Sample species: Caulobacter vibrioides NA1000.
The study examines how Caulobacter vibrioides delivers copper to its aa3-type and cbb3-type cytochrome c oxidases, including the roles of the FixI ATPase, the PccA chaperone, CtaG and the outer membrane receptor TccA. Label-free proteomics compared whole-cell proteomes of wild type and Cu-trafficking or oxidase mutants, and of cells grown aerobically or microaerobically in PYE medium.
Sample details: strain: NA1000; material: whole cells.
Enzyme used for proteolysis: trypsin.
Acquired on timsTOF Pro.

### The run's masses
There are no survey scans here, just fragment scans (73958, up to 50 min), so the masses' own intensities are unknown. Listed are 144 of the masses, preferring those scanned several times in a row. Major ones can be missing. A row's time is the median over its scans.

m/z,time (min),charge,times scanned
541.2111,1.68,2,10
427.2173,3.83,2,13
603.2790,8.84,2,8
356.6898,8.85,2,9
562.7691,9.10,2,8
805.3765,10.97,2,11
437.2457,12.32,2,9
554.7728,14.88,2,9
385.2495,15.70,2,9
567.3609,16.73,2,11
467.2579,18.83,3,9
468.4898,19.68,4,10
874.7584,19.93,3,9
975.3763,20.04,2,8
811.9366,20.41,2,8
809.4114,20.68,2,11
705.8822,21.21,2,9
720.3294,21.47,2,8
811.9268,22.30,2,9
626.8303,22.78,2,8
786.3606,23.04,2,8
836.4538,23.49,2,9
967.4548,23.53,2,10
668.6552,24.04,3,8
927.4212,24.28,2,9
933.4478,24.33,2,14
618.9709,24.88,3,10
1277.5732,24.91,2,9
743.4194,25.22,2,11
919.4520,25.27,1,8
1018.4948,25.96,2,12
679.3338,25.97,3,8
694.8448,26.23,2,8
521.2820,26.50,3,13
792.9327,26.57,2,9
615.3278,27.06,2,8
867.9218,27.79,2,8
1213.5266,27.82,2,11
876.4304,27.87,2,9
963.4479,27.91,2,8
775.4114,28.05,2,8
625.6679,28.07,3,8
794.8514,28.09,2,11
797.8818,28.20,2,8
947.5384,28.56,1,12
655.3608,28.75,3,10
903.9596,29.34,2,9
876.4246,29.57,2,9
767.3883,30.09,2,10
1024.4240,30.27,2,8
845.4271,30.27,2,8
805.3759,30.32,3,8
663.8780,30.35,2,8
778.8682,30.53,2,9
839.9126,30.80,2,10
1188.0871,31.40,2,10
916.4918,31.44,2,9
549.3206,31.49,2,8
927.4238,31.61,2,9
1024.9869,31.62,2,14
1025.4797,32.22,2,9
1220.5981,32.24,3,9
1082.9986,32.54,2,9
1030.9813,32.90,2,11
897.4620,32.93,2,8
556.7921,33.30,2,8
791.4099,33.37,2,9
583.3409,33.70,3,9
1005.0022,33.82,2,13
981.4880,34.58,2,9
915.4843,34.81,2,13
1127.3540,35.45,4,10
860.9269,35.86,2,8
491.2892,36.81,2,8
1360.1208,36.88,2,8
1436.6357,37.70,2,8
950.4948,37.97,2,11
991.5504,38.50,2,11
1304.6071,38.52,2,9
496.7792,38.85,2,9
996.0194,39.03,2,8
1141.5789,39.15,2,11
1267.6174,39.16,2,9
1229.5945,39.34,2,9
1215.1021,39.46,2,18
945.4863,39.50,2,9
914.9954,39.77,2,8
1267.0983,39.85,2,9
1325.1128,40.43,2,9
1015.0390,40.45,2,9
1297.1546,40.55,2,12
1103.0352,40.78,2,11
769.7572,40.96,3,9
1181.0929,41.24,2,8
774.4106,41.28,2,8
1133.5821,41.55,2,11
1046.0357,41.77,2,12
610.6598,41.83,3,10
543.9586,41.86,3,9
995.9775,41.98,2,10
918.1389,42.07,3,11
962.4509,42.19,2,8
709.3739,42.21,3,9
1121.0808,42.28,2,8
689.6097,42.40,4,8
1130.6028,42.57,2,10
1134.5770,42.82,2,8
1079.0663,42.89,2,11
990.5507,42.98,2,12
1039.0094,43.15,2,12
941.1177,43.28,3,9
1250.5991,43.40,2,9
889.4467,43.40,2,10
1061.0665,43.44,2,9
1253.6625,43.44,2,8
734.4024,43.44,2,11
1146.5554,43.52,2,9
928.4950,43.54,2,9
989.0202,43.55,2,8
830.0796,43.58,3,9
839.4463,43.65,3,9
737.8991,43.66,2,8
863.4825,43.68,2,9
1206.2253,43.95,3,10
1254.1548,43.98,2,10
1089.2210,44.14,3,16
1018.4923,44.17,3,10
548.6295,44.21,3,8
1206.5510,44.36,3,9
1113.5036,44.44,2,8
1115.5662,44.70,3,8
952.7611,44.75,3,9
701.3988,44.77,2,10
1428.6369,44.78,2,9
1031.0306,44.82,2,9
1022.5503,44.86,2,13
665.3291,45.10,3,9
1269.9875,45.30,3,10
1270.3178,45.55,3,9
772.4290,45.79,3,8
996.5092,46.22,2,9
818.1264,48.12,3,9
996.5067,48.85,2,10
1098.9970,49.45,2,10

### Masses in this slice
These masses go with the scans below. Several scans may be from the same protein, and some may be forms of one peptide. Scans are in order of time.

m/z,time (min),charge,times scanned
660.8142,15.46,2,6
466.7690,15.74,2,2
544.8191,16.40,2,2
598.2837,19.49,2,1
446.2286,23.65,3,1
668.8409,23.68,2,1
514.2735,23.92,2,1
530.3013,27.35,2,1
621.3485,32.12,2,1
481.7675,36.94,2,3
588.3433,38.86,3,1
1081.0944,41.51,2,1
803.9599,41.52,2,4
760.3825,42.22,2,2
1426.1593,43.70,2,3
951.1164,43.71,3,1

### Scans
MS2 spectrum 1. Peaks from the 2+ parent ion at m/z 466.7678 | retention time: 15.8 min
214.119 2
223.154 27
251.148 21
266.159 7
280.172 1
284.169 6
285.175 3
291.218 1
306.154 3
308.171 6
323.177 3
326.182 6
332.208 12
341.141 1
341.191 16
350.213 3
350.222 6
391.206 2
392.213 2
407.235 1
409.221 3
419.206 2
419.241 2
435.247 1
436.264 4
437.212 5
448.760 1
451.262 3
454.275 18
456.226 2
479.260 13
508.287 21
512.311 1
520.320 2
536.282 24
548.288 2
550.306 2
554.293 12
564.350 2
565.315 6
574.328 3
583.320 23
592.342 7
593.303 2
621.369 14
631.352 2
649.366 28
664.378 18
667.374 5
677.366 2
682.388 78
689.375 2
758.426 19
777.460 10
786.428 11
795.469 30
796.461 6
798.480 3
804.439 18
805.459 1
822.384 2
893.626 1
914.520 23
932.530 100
Candidate: HIVELGHK
Estimated confidence: near certain, 99%
Protein: LacI-family transcriptional regulator (CCNA_01556, A0A0H3C7Q7)
Interpreted peaks:
223.154,a2
251.148,b2
266.159,y2-H2O
284.169,y2
308.171,internal LGH
332.208,b3-H2O
341.191,y3
350.222,b3
436.264,y4-H2O
437.212,internal ELGH
451.262,a4
454.275,y4
479.260,b4
564.350,a5
565.315,y5-H2O
574.328,b5-H2O
583.320,y5
592.342,b5
621.369,a6
631.352,b6-H2O
649.366,b6
664.378,y6-H2O
682.388,y6
758.426,a7
777.460,y7-H2O
786.428,b7
795.469,y7
932.530,precursor

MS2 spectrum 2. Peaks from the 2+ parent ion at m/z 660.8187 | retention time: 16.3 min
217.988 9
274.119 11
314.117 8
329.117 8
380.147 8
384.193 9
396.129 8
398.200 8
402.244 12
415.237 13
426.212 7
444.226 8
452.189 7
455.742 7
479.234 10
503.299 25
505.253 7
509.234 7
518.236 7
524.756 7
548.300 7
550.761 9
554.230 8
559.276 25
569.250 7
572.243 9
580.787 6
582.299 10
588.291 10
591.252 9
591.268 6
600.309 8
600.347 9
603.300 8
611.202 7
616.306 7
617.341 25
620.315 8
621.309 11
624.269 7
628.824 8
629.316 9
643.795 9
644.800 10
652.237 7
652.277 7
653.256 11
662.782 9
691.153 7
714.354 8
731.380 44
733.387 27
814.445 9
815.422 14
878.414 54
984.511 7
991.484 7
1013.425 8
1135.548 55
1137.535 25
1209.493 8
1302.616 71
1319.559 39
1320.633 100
Candidate: GQSGLM[+15.9949]NNTQVR
Estimated confidence: near certain, 99%
Protein: M28 Zn-Peptidase (CCNA_00933, A0A0H3C4Z2)
Interpreted peaks:
402.244,y3
503.299,y4
524.756,y9++
559.276,y10-H2O++
572.243,b6-H2O
600.309,y5-NH3
617.341,y5
628.824,precursor-CH4SO++
714.354,y6-NH3
731.380,y6
878.414,y7
991.484,y8
1135.548,y10
1320.633,precursor

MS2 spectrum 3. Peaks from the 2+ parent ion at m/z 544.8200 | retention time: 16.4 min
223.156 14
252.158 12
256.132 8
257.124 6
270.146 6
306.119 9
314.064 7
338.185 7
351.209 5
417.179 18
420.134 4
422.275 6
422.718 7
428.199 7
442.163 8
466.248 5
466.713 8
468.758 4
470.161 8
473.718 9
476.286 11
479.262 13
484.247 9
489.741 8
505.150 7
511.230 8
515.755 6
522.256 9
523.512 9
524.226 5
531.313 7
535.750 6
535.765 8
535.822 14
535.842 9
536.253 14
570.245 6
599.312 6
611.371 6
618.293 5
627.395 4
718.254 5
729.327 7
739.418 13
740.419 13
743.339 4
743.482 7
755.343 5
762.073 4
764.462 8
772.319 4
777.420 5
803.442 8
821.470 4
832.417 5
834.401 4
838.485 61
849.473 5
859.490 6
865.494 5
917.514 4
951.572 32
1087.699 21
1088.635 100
Against scan 1, this peptide measures about 156.10 Da heavier. The peaks in common include scan 1's b4. Moved by the same mass: that scan's y5 to 739.418 (y6 here), y6 to 838.485 (y7 here), y7 to 951.572 (y8 here).
Candidate: HIVELGHKR
Estimated confidence: near certain, 98%
Protein: LacI-family transcriptional regulator (CCNA_01556, A0A0H3C7Q7)
Interpreted peaks:
223.156,a2
476.286,y8++
479.262,b4
535.822,precursor-H2O++
739.418,y6
821.470,y7-NH3
838.485,y7
951.572,y8
1088.635,precursor

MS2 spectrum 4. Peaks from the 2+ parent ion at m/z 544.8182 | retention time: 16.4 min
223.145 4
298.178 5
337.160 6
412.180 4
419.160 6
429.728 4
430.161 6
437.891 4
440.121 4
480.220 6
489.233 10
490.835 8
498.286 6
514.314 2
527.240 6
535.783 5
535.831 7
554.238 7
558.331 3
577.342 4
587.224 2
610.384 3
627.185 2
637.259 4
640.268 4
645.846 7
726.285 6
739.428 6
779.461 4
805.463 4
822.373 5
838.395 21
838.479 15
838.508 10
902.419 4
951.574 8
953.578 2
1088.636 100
Same precursor as scan 3 and at about the same time. Shared peaks include scan 3's y6, y7 and y8.
Candidate: HIVELGHKR
Estimated confidence: very likely, 90%
Protein: LacI-family transcriptional regulator (CCNA_01556, A0A0H3C7Q7)
Interpreted peaks:
610.384,y5
739.428,y6
838.479,y7
951.574,y8
1088.636,precursor

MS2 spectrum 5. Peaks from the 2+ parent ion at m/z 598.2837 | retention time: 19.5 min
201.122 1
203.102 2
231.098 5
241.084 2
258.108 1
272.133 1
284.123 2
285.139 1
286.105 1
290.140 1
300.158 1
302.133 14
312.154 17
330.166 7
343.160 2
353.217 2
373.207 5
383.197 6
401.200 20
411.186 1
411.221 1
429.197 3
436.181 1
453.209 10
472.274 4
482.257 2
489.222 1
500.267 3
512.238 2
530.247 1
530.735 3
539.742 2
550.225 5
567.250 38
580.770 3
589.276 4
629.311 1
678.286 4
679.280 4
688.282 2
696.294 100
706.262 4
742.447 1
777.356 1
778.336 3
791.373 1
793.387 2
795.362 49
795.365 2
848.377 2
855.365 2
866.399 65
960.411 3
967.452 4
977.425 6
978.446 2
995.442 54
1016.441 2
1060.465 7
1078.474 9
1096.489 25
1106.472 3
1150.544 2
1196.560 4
Candidate: VTEAVENYDR
Estimated confidence: near certain, 99%
Protein: M28 Zn-Peptidase (CCNA_00933, A0A0H3C4Z2)
Interpreted peaks:
201.122,b2
203.102,internal TE-CO
231.098,internal TE
272.133,y2-H2O
284.123,internal TEA-H2O
300.158,internal EAV
302.133,internal TEA
312.154,b3-H2O
330.166,b3
343.160,internal VEN
373.207,a4
401.200,b4
429.197,internal EAVE
436.181,y3-NH3
453.209,y3
472.274,a5
482.257,b5-H2O
489.222,y8-H2O++
500.267,b5
539.742,y9-H2O++
550.225,y4-NH3
567.250,y4
589.276,precursor-H2O++
629.311,b6
678.286,y5-H2O
696.294,y5
777.356,y6-H2O
778.336,y6-NH3
795.362,y6
866.399,y7
977.425,y8-H2O
995.442,y8
1078.474,y9-H2O
1096.489,y9

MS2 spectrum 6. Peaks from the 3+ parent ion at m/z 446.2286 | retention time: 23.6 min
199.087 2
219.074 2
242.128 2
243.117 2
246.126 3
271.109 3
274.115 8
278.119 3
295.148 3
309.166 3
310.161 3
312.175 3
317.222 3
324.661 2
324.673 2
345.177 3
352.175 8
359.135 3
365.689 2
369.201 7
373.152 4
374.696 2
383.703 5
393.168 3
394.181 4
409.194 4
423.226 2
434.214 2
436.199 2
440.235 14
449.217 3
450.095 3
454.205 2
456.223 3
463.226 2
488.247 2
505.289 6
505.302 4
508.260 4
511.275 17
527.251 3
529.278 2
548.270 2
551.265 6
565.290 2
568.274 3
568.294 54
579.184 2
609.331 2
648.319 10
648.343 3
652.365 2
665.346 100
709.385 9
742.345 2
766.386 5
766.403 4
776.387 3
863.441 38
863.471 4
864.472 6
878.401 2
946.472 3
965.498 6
Candidate: VSWTPTPGAAGHR
Estimated confidence: near certain, 99%
Protein: M28 Zn-Peptidase (CCNA_00933, A0A0H3C4Z2)
Interpreted peaks:
295.148,y2-NH3
312.175,y2
324.661,y7-NH3++
352.175,y3-NH3
369.201,y3
374.696,y8-H2O++
383.703,y8++
423.226,y9-H2O++
440.235,y4
456.223,b4-H2O
511.275,y5
551.265,y6-NH3
568.294,y6
648.319,y7-NH3
665.346,y7
766.403,y8
863.441,y9
946.472,y10-H2O

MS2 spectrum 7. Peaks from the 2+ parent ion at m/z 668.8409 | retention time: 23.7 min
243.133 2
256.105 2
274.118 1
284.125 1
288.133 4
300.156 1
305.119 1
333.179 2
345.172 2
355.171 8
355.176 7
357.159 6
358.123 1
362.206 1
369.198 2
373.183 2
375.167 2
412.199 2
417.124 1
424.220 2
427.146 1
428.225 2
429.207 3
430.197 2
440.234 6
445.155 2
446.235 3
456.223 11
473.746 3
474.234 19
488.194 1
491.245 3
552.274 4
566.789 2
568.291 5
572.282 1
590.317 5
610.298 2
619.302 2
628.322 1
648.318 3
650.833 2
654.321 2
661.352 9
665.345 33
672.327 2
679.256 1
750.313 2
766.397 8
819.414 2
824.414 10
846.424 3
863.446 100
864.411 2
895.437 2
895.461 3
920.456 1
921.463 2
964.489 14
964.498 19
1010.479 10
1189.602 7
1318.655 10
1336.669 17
Same neutral mass as scan 6, in a different charge state and at about the same time. Shared peaks include scan 6's y3, y4, y6, y7, y8 and y9.
Candidate: VSWTPTPGAAGHR
Estimated confidence: near certain, 99%
Protein: M28 Zn-Peptidase (CCNA_00933, A0A0H3C4Z2)
Interpreted peaks:
256.105,internal SW-H2O
274.118,internal SW
288.133,internal WT
300.156,internal TPT
333.179,y7++
355.176,b3-H2O
369.198,y3
373.183,b3
375.167,internal SWT
424.220,internal PTPGA
440.234,y4
446.235,a4
456.223,b4-H2O
473.746,y10-H2O++
474.234,b4
566.789,y11-H2O++
568.291,y6
610.298,y12-H2O++
619.302,y12++
648.318,y7-NH3
654.321,b6-H2O
665.345,y7
672.327,b6
766.397,y8
846.424,y9-NH3
863.446,y9
964.498,y10
1336.669,precursor

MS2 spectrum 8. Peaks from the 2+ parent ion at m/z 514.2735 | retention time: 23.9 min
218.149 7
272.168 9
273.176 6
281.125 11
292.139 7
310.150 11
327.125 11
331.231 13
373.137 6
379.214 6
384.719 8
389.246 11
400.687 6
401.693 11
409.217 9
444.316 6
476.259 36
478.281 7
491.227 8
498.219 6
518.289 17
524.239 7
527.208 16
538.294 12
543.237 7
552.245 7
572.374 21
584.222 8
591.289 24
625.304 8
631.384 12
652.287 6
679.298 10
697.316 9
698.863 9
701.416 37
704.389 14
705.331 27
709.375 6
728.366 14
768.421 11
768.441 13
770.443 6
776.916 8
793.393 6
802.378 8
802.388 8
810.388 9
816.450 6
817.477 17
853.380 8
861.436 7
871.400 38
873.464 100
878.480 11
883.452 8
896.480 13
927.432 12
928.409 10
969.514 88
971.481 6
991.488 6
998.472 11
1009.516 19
Candidate: GPGDEQLLAK
Estimated confidence: near certain, 99%
Protein: DUF1131 domain-containing protein (CCNA_00058, A0A0H3C558)
Interpreted peaks:
218.149,y2
327.125,b4
331.231,y3
373.137,internal DEQ
444.316,y4
527.208,internal PGDEQ
572.374,y5
584.222,b6
679.298,b7-H2O
697.316,b7
701.416,y6
810.388,b8
816.450,y7
873.464,y8

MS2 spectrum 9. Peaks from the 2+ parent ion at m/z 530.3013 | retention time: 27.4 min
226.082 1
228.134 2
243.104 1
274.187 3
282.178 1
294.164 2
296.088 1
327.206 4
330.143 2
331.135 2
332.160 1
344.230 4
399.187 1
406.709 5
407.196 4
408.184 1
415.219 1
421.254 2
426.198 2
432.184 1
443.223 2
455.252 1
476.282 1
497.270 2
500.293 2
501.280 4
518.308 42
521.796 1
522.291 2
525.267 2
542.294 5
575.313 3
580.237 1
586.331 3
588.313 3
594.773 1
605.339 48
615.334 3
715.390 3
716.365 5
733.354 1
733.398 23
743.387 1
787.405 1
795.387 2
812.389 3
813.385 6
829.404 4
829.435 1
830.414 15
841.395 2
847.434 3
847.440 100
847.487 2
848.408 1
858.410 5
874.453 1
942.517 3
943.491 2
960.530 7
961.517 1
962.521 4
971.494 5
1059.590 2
Candidate: VINQSPFVR
Estimated confidence: near certain, 99%
Protein: LacI-family transcriptional regulator (CCNA_01556, A0A0H3C7Q7)
Interpreted peaks:
228.134,internal IN
274.187,y2
294.164,y5-H2O++
327.206,b3
332.160,internal SPF
415.219,y7-H2O++
421.254,y3
443.223,internal INQS
501.280,y4-NH3
518.308,y4
525.267,b5-NH3
542.294,b5
588.313,y5-NH3
605.339,y5
715.390,y6-H2O
716.365,y6-NH3
733.398,y6
829.435,y7-H2O
830.414,y7-NH3
847.440,y7
942.517,y8-H2O
943.491,y8-NH3
960.530,y8
1059.590,precursor

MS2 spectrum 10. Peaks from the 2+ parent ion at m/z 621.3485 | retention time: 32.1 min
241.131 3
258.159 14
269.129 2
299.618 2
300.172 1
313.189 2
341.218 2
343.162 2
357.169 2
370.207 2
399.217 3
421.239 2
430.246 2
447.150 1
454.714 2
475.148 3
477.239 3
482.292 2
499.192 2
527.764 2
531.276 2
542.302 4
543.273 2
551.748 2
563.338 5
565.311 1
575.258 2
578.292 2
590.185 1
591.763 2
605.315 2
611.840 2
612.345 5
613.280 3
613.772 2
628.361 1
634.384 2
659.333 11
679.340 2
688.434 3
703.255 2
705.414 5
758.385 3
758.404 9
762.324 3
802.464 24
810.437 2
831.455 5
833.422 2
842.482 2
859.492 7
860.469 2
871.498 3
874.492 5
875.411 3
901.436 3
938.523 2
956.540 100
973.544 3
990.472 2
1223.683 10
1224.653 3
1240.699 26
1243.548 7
Candidate: WVPGPAATTTLK
Estimated confidence: near certain, 99%
Protein: M28 Zn-Peptidase (CCNA_00933, A0A0H3C4Z2)
Interpreted peaks:
258.159,a2
421.239,y9-H2O++
430.246,y9++
543.273,internal PAATTT
563.338,y5
612.345,precursor-H2O++
634.384,y6
705.414,y7
802.464,y8
859.492,y9
938.523,y10-H2O
956.540,y10

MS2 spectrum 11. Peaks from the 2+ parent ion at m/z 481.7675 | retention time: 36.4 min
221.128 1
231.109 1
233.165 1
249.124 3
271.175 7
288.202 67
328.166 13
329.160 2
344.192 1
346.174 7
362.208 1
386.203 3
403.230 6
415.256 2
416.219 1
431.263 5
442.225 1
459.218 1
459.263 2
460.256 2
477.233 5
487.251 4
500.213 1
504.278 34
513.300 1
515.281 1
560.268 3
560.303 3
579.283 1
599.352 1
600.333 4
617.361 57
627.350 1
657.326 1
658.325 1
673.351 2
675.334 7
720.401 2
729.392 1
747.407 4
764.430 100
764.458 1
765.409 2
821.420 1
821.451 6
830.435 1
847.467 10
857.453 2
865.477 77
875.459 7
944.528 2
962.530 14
Candidate: PTFLTDIR
Estimated confidence: near certain, 99%
Protein: LacI-family transcriptional regulator (CCNA_01556, A0A0H3C7Q7)
Interpreted peaks:
221.128,internal TF-CO
249.124,internal TF
271.175,y2-NH3
288.202,y2
328.166,b3-H2O
346.174,b3
362.208,internal TFL
386.203,y3-NH3
403.230,y3
431.263,a4
459.263,b4
477.233,internal FLTD
487.251,y4-NH3
504.278,y4
560.303,b5
599.352,y5-H2O
600.333,y5-NH3
617.361,y5
657.326,b6-H2O
675.334,b6
747.407,y6-NH3
764.430,y6
847.467,y7-H2O
865.477,y7
962.530,precursor

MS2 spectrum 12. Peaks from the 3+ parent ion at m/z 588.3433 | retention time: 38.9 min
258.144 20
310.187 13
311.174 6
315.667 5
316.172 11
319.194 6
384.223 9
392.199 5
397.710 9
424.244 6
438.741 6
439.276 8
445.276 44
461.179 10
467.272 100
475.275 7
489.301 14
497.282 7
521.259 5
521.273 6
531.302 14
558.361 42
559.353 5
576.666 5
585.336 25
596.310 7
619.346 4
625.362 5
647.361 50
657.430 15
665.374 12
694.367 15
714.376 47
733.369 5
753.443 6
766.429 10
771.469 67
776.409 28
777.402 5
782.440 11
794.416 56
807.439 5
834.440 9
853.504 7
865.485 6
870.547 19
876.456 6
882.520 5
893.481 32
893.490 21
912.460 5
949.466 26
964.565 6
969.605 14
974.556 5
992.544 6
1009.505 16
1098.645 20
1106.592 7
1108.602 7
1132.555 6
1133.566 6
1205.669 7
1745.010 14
Candidate: RVPNPTEVVNVLGIQK
Estimated confidence: near certain, 99%
Protein: M28 Zn-Peptidase (CCNA_00933, A0A0H3C4Z2)
Interpreted peaks:
258.144,y2-NH3
384.223,internal NVLG
397.710,b7++
438.741,b8-NH3++
439.276,a4
445.276,y4
467.272,b4
558.361,y5
647.361,b6-H2O
657.430,y6
665.374,b6
771.469,y7
776.409,b7-H2O
777.402,b7-NH3
794.416,b7
853.504,y8-NH3
865.485,a8
870.547,y8
876.456,b8-NH3
893.481,b8
969.605,y9
974.556,b9-H2O
992.544,b9
1098.645,y10
1106.592,b10
1205.669,b11

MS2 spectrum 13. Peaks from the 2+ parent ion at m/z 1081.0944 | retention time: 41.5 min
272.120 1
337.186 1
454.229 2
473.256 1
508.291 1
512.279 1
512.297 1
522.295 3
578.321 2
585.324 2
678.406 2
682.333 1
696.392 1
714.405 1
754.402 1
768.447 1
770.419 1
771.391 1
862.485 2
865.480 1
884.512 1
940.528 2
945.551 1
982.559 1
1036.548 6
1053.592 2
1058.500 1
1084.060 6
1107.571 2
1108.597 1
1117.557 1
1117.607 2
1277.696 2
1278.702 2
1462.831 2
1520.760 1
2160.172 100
Candidate: not identified
A peptide near this m/z would explain some peaks: AEASLINALGLAPGQEITHVR (2+, m/z 1080.59): y4 512.297, b6 585.324, y9 1036.548, b11 1053.592, y12 1277.696, b14 1278.702

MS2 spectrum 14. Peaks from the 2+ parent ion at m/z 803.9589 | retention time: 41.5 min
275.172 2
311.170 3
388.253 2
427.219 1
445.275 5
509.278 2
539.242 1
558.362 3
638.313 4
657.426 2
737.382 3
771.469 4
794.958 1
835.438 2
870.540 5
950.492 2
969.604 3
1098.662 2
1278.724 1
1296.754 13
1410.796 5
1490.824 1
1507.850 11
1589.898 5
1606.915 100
Compared with scan 12, the neutral mass is about 156.10 Da lighter. Shared peaks include scan 12's y4, y5, y6, y7, y8, y9 and y10. Moved by the same mass: that scan's b4 to 311.170 (b3 here), b6 to 509.278 (b5 here), b7 to 638.313 (b6 here), b8 to 737.382 (b7 here), b10 to 950.492 (b9 here).
Candidate: VPNPTEVVNVLGIQK
Estimated confidence: near certain, 99%
Protein: M28 Zn-Peptidase (CCNA_00933, A0A0H3C4Z2)
Interpreted peaks:
275.172,y2
311.170,b3
388.253,y3
427.219,internal PTEV
445.275,y4
509.278,b5
539.242,internal PNPTE
558.362,y5
638.313,b6
657.426,y6
737.382,b7
771.469,y7
794.958,precursor-H2O++
870.540,y8
950.492,b9
969.604,y9
1098.662,y10
1278.724,y12-H2O
1296.754,y12
1410.796,y13
1490.824,y14-NH3
1507.850,y14
1606.915,precursor

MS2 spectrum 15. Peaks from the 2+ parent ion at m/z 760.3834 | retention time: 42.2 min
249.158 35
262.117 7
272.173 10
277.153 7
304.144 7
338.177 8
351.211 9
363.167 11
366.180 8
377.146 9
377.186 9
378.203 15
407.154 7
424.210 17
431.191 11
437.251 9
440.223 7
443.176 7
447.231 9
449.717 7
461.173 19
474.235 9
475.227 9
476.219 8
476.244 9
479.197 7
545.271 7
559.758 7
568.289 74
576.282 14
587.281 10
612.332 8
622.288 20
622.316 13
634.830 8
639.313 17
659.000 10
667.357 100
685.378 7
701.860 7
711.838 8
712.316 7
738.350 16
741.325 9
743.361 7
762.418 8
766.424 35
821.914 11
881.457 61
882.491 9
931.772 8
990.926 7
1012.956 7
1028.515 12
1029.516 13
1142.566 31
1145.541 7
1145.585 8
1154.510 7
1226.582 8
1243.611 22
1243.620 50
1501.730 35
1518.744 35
Candidate: YLTNFDVVMVYR
Estimated confidence: near certain, 99%
Protein: M28 Zn-Peptidase (CCNA_00933, A0A0H3C4Z2)
Interpreted peaks:
249.158,a2
262.117,internal NF
277.153,b2
338.177,y2
363.167,internal TNF
377.146,internal NFD
378.203,b3
437.251,y3
474.235,b4-H2O
568.289,y4
622.288,b5-NH3
622.316,y10++
639.313,b5
667.357,y5
766.424,y6
881.457,y7
1028.515,y8
1029.516,y8 M+1
1142.566,y9
1226.582,y10-NH3
1243.611,y10

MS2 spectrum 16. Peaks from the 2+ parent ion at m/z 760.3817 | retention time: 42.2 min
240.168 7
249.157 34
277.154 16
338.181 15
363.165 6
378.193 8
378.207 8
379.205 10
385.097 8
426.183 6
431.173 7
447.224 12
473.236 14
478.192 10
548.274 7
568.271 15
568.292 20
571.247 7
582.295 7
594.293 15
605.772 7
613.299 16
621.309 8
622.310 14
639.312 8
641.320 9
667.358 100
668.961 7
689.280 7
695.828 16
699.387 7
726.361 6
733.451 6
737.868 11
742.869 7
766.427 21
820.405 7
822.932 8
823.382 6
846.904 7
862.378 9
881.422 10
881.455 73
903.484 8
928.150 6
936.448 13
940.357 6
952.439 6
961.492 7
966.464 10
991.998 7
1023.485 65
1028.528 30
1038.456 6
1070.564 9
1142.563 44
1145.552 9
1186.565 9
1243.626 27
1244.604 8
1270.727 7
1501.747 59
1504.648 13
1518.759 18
The same precursor as scan 15 and at about the same time. Recurring here: that scan's y2, y4, y5, y6, y7, y8, y9 and y10++.
Candidate: YLTNFDVVMVYR
Estimated confidence: near certain, 99%
Protein: M28 Zn-Peptidase (CCNA_00933, A0A0H3C4Z2)
Interpreted peaks:
249.157,a2
277.154,b2
338.181,y2
363.165,internal TNF
378.207,b3
478.192,internal TNFD
568.292,y4
613.299,y10-H2O++
621.309,b5-H2O
622.310,y10++
639.312,b5
667.358,y5
766.427,y6
881.455,y7
1028.528,y8
1142.563,y9

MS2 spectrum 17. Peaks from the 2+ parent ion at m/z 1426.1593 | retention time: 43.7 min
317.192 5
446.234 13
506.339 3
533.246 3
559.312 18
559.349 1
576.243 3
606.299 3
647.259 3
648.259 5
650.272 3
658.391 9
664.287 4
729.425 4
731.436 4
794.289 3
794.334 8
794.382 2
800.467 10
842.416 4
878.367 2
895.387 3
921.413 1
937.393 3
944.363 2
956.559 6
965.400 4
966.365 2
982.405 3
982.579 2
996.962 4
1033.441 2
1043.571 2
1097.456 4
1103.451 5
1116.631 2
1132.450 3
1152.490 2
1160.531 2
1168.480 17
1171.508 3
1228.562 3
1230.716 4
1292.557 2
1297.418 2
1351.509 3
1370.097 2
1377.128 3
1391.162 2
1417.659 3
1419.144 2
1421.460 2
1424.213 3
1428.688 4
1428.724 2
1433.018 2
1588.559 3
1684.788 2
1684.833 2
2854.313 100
Candidate: VSDVMDFTSDAPGANDDASGVAAVIEAAR
Estimated confidence: near certain, 99%
Protein: M28 Zn-Peptidase (CCNA_00933, A0A0H3C4Z2)
Interpreted peaks:
317.192,y3
446.234,y4
559.312,y5
647.259,b6
658.391,y6
729.425,y7
794.334,b7
800.467,y8
842.416,y18++
895.387,b8
956.559,y10
982.405,b9
1043.571,y11
1097.456,b10
1160.531,y24++
1168.480,b11
1417.659,precursor-NH3++

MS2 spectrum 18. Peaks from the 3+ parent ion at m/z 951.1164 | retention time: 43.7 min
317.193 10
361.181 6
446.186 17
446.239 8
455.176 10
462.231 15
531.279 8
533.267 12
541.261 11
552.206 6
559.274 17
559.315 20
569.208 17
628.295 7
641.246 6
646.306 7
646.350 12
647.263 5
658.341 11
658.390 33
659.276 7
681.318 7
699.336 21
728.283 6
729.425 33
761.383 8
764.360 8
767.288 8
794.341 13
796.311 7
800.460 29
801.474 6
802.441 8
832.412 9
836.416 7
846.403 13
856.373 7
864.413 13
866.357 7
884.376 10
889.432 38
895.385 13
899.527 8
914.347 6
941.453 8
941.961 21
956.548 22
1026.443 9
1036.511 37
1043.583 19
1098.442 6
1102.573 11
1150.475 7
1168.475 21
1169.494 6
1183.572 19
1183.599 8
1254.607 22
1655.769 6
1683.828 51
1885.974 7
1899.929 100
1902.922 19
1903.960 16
Same neutral mass as scan 17, in a different charge state and at about the same time. Shared peaks include that scan's y3, y4, y5, y6, y7, y8, y10 and y11.
Candidate: VSDVMDFTSDAPGANDDASGVAAVIEAAR
Estimated confidence: very likely, 90%
Protein: M28 Zn-Peptidase (CCNA_00933, A0A0H3C4Z2)
Interpreted peaks:
317.193,y3
446.239,y4
559.315,y5
647.263,b6
658.390,y6
729.425,y7
794.341,b7
800.460,y8
895.385,b8
899.527,y9
956.548,y10
1043.583,y11
1150.475,b11-H2O
1168.475,b11
1683.828,y18
Likely co-fragmented peptide: TQTDLSAFFGADLATADR (2+, m/z 950.46): y3 361.181, b4 446.186, y4 462.231, y5 533.267, b5 559.274, b6 646.306, y6 646.350, y7 761.383, y8 832.412, b8 864.413, y9 889.432, y11 1183.572, y12 1254.607

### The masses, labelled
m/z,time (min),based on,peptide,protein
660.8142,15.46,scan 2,GQSGLM[+15.9949]NNTQVR,M28 Zn-Peptidase (A0A0H3C4Z2)
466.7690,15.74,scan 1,HIVELGHK,LacI-family transcriptional regulator (A0A0H3C7Q7)
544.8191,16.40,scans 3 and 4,HIVELGHKR,LacI-family transcriptional regulator (A0A0H3C7Q7)
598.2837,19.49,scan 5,VTEAVENYDR,M28 Zn-Peptidase (A0A0H3C4Z2)
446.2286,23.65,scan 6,VSWTPTPGAAGHR,M28 Zn-Peptidase (A0A0H3C4Z2)
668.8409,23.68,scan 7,VSWTPTPGAAGHR,M28 Zn-Peptidase (A0A0H3C4Z2)
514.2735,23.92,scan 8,GPGDEQLLAK,DUF1131 domain-containing protein (A0A0H3C558)
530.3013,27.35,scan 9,VINQSPFVR,LacI-family transcriptional regulator (A0A0H3C7Q7)
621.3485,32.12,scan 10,WVPGPAATTTLK,M28 Zn-Peptidase (A0A0H3C4Z2)
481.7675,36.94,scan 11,PTFLTDIR,LacI-family transcriptional regulator (A0A0H3C7Q7)
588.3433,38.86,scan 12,RVPNPTEVVNVLGIQK,M28 Zn-Peptidase (A0A0H3C4Z2)
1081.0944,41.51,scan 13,unlabelled,-
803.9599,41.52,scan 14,VPNPTEVVNVLGIQK,M28 Zn-Peptidase (A0A0H3C4Z2)
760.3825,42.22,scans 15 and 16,YLTNFDVVMVYR,M28 Zn-Peptidase (A0A0H3C4Z2)
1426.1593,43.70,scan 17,VSDVMDFTSDAPGANDDASGVAAVIEAAR,M28 Zn-Peptidase (A0A0H3C4Z2)
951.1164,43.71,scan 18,VSDVMDFTSDAPGANDDASGVAAVIEAAR,M28 Zn-Peptidase (A0A0H3C4Z2)

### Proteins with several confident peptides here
- Scans 1, 3, 4, 9 and 11: 4 peptides of LacI-family transcriptional regulator (CCNA_01556, A0A0H3C7Q7). These scans cover residues 44-52, 125-132 and 195-203 of its 357 residues.
- Scans 2, 5, 6, 7, 10, 12, 14, 15, 16, 17 and 18: 8 peptides of M28 Zn-Peptidase (CCNA_00933, A0A0H3C4Z2). These scans cover residues 111-126, 145-173, 227-238, 281-292, 315-324, 385-397 and 413-424 of its 468 residues.